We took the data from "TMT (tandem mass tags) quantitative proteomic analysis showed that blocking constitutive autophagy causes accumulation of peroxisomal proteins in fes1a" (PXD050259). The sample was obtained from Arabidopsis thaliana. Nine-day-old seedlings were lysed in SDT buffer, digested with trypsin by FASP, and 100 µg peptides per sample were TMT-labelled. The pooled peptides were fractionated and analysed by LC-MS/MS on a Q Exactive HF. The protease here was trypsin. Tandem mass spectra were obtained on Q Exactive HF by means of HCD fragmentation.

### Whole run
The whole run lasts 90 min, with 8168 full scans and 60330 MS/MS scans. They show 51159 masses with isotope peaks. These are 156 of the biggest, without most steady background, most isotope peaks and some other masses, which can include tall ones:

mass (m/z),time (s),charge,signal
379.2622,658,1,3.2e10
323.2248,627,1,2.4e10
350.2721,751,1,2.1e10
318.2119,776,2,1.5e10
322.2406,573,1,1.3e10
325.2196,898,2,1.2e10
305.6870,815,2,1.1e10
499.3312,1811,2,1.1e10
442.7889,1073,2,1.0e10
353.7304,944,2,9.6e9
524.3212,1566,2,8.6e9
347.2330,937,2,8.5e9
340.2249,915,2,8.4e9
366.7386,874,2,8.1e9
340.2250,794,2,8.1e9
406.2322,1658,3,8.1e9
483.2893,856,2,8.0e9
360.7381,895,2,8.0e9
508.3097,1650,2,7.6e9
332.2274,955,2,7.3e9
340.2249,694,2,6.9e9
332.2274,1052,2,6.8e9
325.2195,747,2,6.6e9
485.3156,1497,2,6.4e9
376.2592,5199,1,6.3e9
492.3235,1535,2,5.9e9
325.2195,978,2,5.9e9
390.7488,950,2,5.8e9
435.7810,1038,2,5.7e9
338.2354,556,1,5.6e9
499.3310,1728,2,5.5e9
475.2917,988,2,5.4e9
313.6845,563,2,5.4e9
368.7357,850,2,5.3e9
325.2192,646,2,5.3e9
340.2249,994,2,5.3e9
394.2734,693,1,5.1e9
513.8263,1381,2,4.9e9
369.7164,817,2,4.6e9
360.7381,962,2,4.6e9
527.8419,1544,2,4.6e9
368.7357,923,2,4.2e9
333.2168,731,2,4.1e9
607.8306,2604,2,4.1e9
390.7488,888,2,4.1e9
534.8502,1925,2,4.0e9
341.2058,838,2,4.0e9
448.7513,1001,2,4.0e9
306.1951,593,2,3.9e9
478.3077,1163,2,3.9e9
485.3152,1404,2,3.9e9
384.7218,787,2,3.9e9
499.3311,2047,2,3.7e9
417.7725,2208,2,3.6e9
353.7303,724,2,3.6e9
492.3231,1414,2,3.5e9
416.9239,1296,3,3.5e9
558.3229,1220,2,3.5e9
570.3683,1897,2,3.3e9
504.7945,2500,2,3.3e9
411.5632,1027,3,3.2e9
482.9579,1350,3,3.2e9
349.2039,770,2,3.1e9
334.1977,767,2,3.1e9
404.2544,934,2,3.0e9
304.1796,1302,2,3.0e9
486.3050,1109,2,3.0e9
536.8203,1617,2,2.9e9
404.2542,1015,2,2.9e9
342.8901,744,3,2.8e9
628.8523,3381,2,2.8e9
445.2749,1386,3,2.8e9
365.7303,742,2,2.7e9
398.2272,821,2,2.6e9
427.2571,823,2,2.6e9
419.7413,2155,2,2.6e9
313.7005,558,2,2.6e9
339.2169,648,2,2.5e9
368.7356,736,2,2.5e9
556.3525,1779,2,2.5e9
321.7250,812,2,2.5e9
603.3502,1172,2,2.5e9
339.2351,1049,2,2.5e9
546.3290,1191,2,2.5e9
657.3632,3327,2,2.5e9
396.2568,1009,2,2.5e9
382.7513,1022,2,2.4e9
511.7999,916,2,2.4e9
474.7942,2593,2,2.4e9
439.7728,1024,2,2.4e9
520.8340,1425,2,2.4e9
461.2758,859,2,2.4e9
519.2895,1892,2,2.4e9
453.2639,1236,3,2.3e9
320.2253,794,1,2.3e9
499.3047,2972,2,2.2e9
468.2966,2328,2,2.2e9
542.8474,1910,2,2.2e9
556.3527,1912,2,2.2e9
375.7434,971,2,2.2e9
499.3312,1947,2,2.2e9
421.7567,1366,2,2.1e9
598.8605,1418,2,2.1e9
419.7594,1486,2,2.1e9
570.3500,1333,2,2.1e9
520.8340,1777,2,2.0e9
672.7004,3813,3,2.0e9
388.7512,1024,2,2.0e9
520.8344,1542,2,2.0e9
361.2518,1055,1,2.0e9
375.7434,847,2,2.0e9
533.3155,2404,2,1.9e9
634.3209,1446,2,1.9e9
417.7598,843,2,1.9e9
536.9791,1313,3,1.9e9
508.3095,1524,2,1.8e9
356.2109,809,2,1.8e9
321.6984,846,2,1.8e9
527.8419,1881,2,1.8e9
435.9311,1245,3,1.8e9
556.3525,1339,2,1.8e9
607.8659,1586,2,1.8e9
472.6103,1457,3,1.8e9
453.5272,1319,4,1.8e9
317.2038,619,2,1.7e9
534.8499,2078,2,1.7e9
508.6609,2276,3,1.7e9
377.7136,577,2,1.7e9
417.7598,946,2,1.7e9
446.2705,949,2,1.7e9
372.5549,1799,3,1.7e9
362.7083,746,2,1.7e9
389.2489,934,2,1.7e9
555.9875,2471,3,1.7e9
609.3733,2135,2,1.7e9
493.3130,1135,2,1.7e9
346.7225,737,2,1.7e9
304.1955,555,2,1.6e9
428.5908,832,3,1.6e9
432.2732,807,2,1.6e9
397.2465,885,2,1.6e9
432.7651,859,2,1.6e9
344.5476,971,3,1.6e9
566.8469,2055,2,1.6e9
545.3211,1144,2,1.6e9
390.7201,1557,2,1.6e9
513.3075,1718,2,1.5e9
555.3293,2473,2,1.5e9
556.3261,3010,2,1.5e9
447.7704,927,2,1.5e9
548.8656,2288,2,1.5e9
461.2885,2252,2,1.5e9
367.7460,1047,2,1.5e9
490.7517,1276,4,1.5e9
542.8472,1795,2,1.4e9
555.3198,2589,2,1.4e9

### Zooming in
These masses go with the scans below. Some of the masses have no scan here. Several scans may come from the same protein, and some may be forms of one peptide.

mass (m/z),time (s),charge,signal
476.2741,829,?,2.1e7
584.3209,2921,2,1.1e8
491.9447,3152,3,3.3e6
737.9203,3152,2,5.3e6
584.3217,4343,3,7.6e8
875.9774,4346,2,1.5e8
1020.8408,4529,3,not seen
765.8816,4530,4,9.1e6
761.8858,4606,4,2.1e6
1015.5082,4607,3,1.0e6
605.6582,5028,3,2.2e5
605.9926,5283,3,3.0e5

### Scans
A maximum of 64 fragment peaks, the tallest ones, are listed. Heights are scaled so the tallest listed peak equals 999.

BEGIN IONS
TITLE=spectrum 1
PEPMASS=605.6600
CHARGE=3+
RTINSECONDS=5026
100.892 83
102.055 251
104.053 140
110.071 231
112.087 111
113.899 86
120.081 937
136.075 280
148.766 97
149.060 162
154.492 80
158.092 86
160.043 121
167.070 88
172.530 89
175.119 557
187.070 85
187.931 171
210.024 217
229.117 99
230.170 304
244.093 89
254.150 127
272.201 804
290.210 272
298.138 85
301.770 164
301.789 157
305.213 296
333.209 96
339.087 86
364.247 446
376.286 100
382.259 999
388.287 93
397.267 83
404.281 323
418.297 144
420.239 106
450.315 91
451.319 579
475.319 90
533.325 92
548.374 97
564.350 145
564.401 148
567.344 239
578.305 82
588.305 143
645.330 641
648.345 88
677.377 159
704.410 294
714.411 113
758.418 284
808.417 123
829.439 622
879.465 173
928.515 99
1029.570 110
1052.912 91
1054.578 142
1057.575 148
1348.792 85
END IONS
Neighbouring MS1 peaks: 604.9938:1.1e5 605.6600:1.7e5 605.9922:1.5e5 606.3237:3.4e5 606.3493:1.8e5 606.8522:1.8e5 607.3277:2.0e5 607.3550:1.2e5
Candidate: [+304.2071]-VYFDVEIGGEVAGR - 99%
Identified fragments:
175.119  y1
588.305  y6
645.330  y7
758.418  y8
404.281  b1
567.344  b2
714.411  b3
829.439  b4
928.515  b5
158.092  y1-NH3
376.286  a1
244.093  internal GGE
102.055  immonium E
112.087  immonium R-NH3
120.081  immonium F
136.075  immonium Y
305.213  cleaved tag

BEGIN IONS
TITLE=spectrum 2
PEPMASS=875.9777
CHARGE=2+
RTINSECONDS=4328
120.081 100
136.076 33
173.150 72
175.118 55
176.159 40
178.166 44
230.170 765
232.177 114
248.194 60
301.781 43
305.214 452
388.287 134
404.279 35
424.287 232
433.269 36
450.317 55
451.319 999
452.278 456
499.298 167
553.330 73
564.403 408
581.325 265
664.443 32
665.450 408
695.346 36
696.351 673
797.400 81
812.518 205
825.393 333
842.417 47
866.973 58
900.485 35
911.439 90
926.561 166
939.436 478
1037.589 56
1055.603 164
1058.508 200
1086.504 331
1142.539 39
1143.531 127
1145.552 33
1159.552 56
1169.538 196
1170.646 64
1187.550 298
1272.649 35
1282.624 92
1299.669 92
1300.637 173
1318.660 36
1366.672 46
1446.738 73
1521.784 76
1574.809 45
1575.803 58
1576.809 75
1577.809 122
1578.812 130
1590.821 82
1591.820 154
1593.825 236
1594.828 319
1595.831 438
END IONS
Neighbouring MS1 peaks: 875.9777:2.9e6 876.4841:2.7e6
Candidate: [+304.2071]-FEDENFTLK[+304.2071] - 99%
Identified fragments:
451.319  y1
564.403  y2
665.450  y3
812.518  y4
926.561  y5
1055.603  y6
1299.669  y8
452.278  b1
581.325  b2
696.351  b3
825.393  b4
939.436  b5
1086.504  b6
1187.550  b7
1300.637  b8
1037.589  y6-H2O
1169.538  b7-H2O
1282.624  b8-H2O
424.287  a1
553.330  a2
797.400  a4
911.439  a5
1058.508  a6
1159.552  a7
1272.649  a8
866.973  precursor-H2O++
120.081  immonium F
305.214  cleaved tag

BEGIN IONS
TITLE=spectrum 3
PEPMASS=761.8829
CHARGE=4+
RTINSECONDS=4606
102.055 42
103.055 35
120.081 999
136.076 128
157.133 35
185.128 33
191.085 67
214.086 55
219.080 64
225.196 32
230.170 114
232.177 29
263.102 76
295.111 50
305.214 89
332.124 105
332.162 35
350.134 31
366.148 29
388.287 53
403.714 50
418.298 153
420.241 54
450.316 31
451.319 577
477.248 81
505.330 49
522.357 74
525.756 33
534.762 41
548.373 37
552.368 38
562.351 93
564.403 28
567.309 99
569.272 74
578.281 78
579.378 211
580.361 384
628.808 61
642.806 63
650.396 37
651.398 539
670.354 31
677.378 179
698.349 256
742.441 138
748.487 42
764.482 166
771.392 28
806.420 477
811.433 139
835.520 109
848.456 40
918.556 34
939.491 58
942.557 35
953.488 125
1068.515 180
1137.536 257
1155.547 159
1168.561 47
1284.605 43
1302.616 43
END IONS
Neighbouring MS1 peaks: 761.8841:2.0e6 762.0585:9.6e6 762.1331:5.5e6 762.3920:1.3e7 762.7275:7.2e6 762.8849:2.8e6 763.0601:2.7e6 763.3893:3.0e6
Candidate: [+304.2071]-DFMIQGGDFTEGN[+0.9840]GTGGISIYGAK[+304.2071] - 85%
Identified fragments:
451.319  y1
522.357  y2
579.378  y3
742.441  y4
942.557  y6
420.241  b1
567.309  b2
698.349  b3
811.433  b4
939.491  b5
1168.561  b8
505.330  y2-NH3
562.351  y3-NH3
670.354  a3
263.102  internal DF
102.055  immonium E
120.081  immonium F
136.076  immonium Y
305.214  cleaved tag

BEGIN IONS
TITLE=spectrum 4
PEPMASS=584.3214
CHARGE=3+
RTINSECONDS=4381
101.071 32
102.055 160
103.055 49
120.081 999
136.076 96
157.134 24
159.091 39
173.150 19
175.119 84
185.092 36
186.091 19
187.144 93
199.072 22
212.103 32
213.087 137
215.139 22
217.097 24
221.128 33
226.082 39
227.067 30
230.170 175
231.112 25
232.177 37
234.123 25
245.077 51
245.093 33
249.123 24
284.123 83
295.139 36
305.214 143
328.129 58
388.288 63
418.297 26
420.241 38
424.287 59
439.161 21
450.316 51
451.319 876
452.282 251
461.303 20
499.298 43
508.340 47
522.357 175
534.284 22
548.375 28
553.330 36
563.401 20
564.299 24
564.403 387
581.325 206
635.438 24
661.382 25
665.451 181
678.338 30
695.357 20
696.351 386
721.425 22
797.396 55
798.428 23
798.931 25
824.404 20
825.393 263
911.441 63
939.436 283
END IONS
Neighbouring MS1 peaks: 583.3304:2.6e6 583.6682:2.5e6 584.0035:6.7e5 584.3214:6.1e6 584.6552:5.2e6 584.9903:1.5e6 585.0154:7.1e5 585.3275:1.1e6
Same neutral mass as scan 2, in a different charge state. Recurring here: scan 2's b1, b2, b3, b4, b5, y1, y2 and y3.
Candidate: [+304.2071]-FEDENFTLK[+304.2071] - 99%
Identified fragments:
451.319  y1
564.403  y2
665.451  y3
452.282  b1
581.325  b2
696.351  b3
825.393  b4
939.436  b5
678.338  b3-H2O
424.287  a1
553.330  a2
797.396  a4
911.441  a5
187.144  internal TL-CO
215.139  internal TL
221.128  internal FT-CO
227.067  internal ED-H2O
231.112  internal FT-H2O
245.077  internal ED
249.123  internal FT
102.055  immonium E
120.081  immonium F
305.214  cleaved tag

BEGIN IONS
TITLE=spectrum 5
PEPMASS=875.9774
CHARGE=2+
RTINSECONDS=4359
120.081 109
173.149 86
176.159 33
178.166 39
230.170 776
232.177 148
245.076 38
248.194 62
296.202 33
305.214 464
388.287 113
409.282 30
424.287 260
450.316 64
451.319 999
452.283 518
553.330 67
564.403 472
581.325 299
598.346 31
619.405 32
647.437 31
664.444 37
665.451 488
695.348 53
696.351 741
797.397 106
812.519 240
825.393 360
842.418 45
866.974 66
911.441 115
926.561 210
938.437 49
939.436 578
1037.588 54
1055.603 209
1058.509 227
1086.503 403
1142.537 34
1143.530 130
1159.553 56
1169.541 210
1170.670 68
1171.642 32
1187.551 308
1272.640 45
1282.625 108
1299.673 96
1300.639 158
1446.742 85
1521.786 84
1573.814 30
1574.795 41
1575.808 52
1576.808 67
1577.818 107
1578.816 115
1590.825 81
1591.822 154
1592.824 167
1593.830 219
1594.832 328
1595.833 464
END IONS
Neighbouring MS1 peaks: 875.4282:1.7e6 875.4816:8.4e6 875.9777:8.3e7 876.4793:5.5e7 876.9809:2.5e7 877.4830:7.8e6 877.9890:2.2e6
The same precursor as scan 2. The peaks in common include scan 2's b8, y1, y2, y3, y4, y5, y6 and y8.
Candidate: [+304.2071]-FEDENFTLK[+304.2071] - 99%
Identified fragments:
451.319  y1
564.403  y2
665.451  y3
812.519  y4
926.561  y5
1055.603  y6
1299.673  y8
452.283  b1
581.325  b2
696.351  b3
825.393  b4
939.436  b5
1086.503  b6
1187.551  b7
1300.639  b8
647.437  y3-H2O
1037.588  y6-H2O
1169.541  b7-H2O
1282.625  b8-H2O
424.287  a1
553.330  a2
797.397  a4
911.441  a5
1058.509  a6
1159.553  a7
1272.640  a8
866.974  precursor-H2O++
245.076  internal ED
120.081  immonium F
305.214  cleaved tag

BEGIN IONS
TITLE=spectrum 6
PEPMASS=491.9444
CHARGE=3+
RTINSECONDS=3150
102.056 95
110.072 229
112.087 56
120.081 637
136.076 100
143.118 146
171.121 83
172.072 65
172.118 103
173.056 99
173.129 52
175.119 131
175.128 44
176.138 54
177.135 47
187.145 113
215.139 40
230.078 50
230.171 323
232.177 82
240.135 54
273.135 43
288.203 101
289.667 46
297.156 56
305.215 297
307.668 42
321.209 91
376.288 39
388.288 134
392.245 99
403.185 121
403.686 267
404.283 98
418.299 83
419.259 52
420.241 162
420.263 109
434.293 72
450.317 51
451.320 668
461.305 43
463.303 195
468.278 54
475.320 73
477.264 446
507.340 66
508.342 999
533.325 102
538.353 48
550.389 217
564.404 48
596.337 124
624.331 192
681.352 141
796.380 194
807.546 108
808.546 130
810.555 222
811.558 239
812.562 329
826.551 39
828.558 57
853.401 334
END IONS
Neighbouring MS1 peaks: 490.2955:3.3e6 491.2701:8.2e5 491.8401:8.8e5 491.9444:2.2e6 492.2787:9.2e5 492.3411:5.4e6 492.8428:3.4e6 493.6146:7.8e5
Candidate: [+304.2071]-DGFGDGIGK[+304.2071] - 99%
Identified fragments:
451.320  y1
508.342  y2
420.241  b1
477.264  b2
624.331  b3
681.352  b4
796.380  b5
853.401  b6
434.293  y1-NH3
392.245  a1
596.337  a3
173.056  internal GD
230.078  internal GDG
120.081  immonium F
305.215  cleaved tag

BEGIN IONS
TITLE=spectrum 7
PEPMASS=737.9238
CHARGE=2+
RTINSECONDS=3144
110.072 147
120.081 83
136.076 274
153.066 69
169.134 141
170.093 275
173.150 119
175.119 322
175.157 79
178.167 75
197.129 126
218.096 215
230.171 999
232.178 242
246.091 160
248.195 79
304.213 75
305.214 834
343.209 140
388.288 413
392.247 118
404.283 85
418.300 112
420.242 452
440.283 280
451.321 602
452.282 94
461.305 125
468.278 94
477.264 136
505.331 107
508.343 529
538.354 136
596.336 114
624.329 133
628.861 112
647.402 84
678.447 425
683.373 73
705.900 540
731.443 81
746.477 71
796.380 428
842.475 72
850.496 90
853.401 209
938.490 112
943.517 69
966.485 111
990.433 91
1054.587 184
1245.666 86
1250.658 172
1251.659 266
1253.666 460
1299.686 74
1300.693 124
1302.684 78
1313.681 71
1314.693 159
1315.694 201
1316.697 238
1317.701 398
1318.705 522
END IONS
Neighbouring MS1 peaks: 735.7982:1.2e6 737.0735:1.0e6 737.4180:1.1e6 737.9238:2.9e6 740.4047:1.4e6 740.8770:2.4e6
Candidate: [+304.2071]-DGFGDGIGK[+304.2071] via the M+1 peak - 90%
Identified fragments:
451.321  y1
508.343  y2
678.447  y4
850.496  y6
1054.587  y8
420.242  b1
477.264  b2
624.329  b3
796.380  b5
853.401  b6
966.485  b7
392.247  a1
596.336  a3
938.490  a7
120.081  immonium F
305.214  cleaved tag

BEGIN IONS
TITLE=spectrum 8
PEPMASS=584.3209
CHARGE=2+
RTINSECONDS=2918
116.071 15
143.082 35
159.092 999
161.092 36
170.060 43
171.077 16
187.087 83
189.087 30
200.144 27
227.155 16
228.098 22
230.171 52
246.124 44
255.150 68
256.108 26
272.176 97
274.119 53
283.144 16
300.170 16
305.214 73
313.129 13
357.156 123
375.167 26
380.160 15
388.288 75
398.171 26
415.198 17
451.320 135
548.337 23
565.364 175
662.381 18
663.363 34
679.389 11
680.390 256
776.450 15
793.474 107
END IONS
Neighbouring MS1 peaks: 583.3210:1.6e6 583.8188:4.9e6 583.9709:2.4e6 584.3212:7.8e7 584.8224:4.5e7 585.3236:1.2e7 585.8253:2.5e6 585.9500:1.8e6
Candidate: TSWLDNK[+304.2071] - 99%
Identified fragments:
451.320  y1
565.364  y2
680.390  y3
793.474  y4
189.087  b2
375.167  b3
548.337  y2-NH3
662.381  y3-H2O
663.363  y3-NH3
776.450  y4-NH3
171.077  b2-H2O
357.156  b3-H2O
161.092  a2
246.124  internal SW-CO
256.108  internal SW-H2O
272.176  internal WL-CO
274.119  internal SW
300.170  internal WL
415.198  internal WLD
159.092  immonium W
305.214  cleaved tag

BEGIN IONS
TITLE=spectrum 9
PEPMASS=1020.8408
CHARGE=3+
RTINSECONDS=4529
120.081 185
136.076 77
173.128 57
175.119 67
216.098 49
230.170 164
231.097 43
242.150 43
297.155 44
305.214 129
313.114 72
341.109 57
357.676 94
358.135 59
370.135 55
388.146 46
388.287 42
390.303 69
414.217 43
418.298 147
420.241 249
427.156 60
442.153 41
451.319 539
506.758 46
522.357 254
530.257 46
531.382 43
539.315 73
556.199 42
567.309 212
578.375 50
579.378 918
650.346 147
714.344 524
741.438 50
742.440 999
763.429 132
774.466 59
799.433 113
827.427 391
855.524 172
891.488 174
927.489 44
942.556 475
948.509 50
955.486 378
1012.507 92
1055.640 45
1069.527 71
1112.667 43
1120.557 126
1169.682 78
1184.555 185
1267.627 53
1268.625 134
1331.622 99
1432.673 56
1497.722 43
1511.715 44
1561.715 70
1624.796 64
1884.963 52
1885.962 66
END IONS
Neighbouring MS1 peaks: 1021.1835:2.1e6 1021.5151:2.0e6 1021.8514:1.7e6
Compared with scan 3, the neutral mass is about 16.00 Da heavier. The peaks in common include that scan's b1, b2, y1, y2, y3, y4 and y6. Shifted by that mass: scan 3's b3 to 714.344, b4 to 827.427, b5 to 955.486, b8 to 1184.555.
Candidate: [+304.2071]-DFM[+15.9949]IQGGDFTEGN[+0.9840]GTGGISIYGAK[+304.2071] - 85%
Identified fragments:
451.319  y1
522.357  y2
579.378  y3
742.440  y4
855.524  y5
942.556  y6
1055.640  y7
1112.667  y8
1169.682  y9
420.241  b1
567.309  b2
714.344  b3
827.427  b4
955.486  b5
1012.507  b6
1069.527  b7
1184.555  b8
1331.622  b9
1432.673  b10
1561.715  b11
650.346  b3-CH4SO
763.429  b4-CH4SO
891.488  b5-CH4SO
948.509  b6-CH4SO
1120.557  b8-CH4SO
1267.627  b9-CH4SO
1497.722  b11-CH4SO
539.315  a2
799.433  a4
927.489  a5
216.098  internal GTG
231.097  internal TE
242.150  internal IQ
358.135  internal QGGD
120.081  immonium F
136.076  immonium Y
305.214  cleaved tag

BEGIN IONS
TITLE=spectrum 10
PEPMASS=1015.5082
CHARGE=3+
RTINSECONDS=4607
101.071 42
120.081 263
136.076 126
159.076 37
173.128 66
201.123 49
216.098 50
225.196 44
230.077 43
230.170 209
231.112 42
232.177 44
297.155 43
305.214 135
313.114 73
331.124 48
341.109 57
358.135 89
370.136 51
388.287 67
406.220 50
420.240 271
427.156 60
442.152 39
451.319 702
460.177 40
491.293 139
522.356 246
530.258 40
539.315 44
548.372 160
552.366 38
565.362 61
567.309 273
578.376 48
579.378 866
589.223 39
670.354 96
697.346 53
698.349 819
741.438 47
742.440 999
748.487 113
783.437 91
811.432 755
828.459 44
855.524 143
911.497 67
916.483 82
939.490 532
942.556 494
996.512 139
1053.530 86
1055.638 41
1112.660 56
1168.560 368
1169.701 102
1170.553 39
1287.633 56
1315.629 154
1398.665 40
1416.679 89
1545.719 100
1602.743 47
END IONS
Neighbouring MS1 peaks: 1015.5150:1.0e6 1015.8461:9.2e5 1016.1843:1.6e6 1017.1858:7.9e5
Same neutral mass as scan 3, at another charge and at about the same time. Recurring here: scan 3's b4, b5, b8, y1, y2, y3, y4 and y6.
Candidate: [+304.2071]-DFMIQGGDFTEGN[+0.9840]GTGGISIYGAK[+304.2071] - 85%
Identified fragments:
451.319  y1
522.356  y2
579.378  y3
742.440  y4
855.524  y5
942.556  y6
1055.638  y7
1112.660  y8
420.240  b1
567.309  b2
698.349  b3
811.432  b4
939.490  b5
996.512  b6
1053.530  b7
1168.560  b8
1315.629  b9
1416.679  b10
1545.719  b11
1602.743  b12
1398.665  b10-H2O
539.315  a2
670.354  a3
783.437  a4
911.497  a5
1287.633  a9
159.076  internal GT
173.128  internal IS-CO
201.123  internal IS
216.098  internal GTG
230.077  internal GGD
331.124  internal GN[+0.9840]GT
358.135  internal QGGD
101.071  immonium Q
120.081  immonium F
136.076  immonium Y
305.214  cleaved tag

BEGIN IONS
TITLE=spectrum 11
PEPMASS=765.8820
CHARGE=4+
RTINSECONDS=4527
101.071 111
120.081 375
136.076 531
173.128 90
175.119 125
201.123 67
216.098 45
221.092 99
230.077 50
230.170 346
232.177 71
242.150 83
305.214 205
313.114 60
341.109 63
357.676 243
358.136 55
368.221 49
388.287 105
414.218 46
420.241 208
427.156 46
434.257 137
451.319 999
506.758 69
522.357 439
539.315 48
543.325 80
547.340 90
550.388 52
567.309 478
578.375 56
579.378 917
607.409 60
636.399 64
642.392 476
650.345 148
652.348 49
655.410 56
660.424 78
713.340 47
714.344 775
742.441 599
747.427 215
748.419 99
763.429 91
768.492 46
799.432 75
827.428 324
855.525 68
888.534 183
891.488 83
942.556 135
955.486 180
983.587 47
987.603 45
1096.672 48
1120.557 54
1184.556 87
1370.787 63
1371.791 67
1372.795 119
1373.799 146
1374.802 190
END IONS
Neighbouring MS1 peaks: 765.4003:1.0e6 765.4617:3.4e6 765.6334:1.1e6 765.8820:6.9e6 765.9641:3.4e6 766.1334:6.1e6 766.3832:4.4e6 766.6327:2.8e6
Same neutral mass as scan 9, at another charge and at about the same time. The peaks in common include scan 9's b5, b8, y1, y2, y3, y4, y5 and y6.
Candidate: [+304.2071]-DFM[+15.9949]IQGGDFTEGN[+0.9840]GTGGISIYGAK[+304.2071] - 85%
Identified fragments:
451.319  y1
522.357  y2
579.378  y3
742.441  y4
855.525  y5
942.556  y6
420.241  b1
567.309  b2
714.344  b3
827.428  b4
955.486  b5
1184.556  b8
650.345  b3-CH4SO
763.429  b4-CH4SO
891.488  b5-CH4SO
1120.557  b8-CH4SO
539.315  a2
799.432  a4
173.128  internal IS-CO
201.123  internal IS
216.098  internal GTG
221.092  internal YG
230.077  internal GGD
242.150  internal IQ
358.136  internal QGGD
101.071  immonium Q
120.081  immonium F
136.076  immonium Y
305.214  cleaved tag

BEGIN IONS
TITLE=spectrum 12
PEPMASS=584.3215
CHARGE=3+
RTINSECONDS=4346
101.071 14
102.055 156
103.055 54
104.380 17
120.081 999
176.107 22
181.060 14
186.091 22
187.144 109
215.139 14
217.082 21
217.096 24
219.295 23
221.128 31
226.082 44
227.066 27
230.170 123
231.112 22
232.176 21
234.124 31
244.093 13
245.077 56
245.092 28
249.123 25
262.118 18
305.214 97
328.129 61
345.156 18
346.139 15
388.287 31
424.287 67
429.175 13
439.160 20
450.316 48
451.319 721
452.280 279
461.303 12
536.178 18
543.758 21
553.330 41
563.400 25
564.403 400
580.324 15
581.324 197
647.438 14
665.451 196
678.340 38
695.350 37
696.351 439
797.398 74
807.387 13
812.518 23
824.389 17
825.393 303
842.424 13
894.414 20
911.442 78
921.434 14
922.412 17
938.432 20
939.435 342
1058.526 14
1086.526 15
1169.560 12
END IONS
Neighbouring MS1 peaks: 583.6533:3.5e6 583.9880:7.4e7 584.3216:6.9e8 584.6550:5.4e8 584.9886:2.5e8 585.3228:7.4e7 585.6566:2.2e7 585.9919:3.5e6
Same precursor as scan 4. The peaks in common include that scan's b1, b2, b3, b4, b5, y1, y2 and y3.
Candidate: [+304.2071]-FEDENFTLK[+304.2071] - 99%
Identified fragments:
451.319  y1
564.403  y2
665.451  y3
812.518  y4
452.280  b1
581.324  b2
696.351  b3
825.393  b4
939.435  b5
647.438  y3-H2O
678.340  b3-H2O
807.387  b4-H2O
922.412  b5-NH3
424.287  a1
553.330  a2
797.398  a4
911.442  a5
187.144  internal TL-CO
215.139  internal TL
217.082  internal ED-CO
221.128  internal FT-CO
226.082  internal EN-H2O
227.066  internal ED-H2O
231.112  internal FT-H2O
234.124  internal NF-CO
244.093  internal EN
245.077  internal ED
249.123  internal FT
262.118  internal NF
102.055  immonium E
120.081  immonium F
305.214  cleaved tag

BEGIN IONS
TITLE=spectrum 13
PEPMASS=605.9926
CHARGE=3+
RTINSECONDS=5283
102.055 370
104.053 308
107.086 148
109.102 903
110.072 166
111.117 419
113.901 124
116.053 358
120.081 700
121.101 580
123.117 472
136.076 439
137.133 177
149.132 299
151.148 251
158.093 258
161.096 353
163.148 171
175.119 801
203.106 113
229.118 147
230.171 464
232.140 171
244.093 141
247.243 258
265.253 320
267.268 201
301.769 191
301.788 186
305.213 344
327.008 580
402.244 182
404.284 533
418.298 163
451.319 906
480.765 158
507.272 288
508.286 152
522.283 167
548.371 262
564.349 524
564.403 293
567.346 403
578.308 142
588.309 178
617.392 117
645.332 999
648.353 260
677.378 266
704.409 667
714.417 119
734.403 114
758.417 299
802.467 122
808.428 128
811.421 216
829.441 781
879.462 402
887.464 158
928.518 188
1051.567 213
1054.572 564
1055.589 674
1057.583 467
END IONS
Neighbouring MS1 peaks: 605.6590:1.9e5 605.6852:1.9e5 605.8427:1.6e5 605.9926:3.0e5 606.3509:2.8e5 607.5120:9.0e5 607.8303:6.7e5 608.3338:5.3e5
Candidate: [+304.2071]-VYFDVEIGGEVAGR via the M+1 peak - 99%
Identified fragments:
175.119  y1
232.140  y2
402.244  y4
588.309  y6
645.332  y7
758.417  y8
887.464  y9
404.284  b1
567.346  b2
714.417  b3
829.441  b4
928.518  b5
158.093  y1-NH3
811.421  b4-H2O
244.093  internal GGE
102.055  immonium E
120.081  immonium F
136.076  immonium Y
305.213  cleaved tag

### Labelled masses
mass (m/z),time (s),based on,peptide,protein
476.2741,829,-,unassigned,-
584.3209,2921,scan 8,TSWLDNK[+304.2071],CYP20-3
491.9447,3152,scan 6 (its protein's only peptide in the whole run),[+304.2071]-DGFGDGIGK[+304.2071],hypothetical protein (A0A7G2DWT3) (rests on one peptide)
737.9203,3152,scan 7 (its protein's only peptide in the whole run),[+304.2071]-DGFGDGIGK[+304.2071] via the M+1 peak,hypothetical protein (A0A7G2DWT3) (rests on one peptide)
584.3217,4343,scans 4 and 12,[+304.2071]-FEDENFTLK[+304.2071],CYP20-3
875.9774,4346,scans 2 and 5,[+304.2071]-FEDENFTLK[+304.2071],CYP20-3
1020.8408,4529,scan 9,[+304.2071]-DFM[+15.9949]IQGGDFTEGN[+0.9840]GTGGISIYGAK[+304.2071],CYP20-3
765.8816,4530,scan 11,[+304.2071]-DFM[+15.9949]IQGGDFTEGN[+0.9840]GTGGISIYGAK[+304.2071],CYP20-3
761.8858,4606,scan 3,[+304.2071]-DFMIQGGDFTEGN[+0.9840]GTGGISIYGAK[+304.2071],CYP20-3
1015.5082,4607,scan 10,[+304.2071]-DFMIQGGDFTEGN[+0.9840]GTGGISIYGAK[+304.2071],CYP20-3
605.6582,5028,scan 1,[+304.2071]-VYFDVEIGGEVAGR,CYP20-3
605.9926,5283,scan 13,[+304.2071]-VYFDVEIGGEVAGR via the M+1 peak,CYP20-3

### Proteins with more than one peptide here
- Scans 1, 2, 3, 4, 5, 8, 9, 10, 11, 12 and 13: 4 peptides of Peptidyl-prolyl cis-trans isomerase CYP20-3, chloroplastic (CYP20-3, P34791). These scans cover residues 97-110, 150-182 and 210-216 of its 260 residues.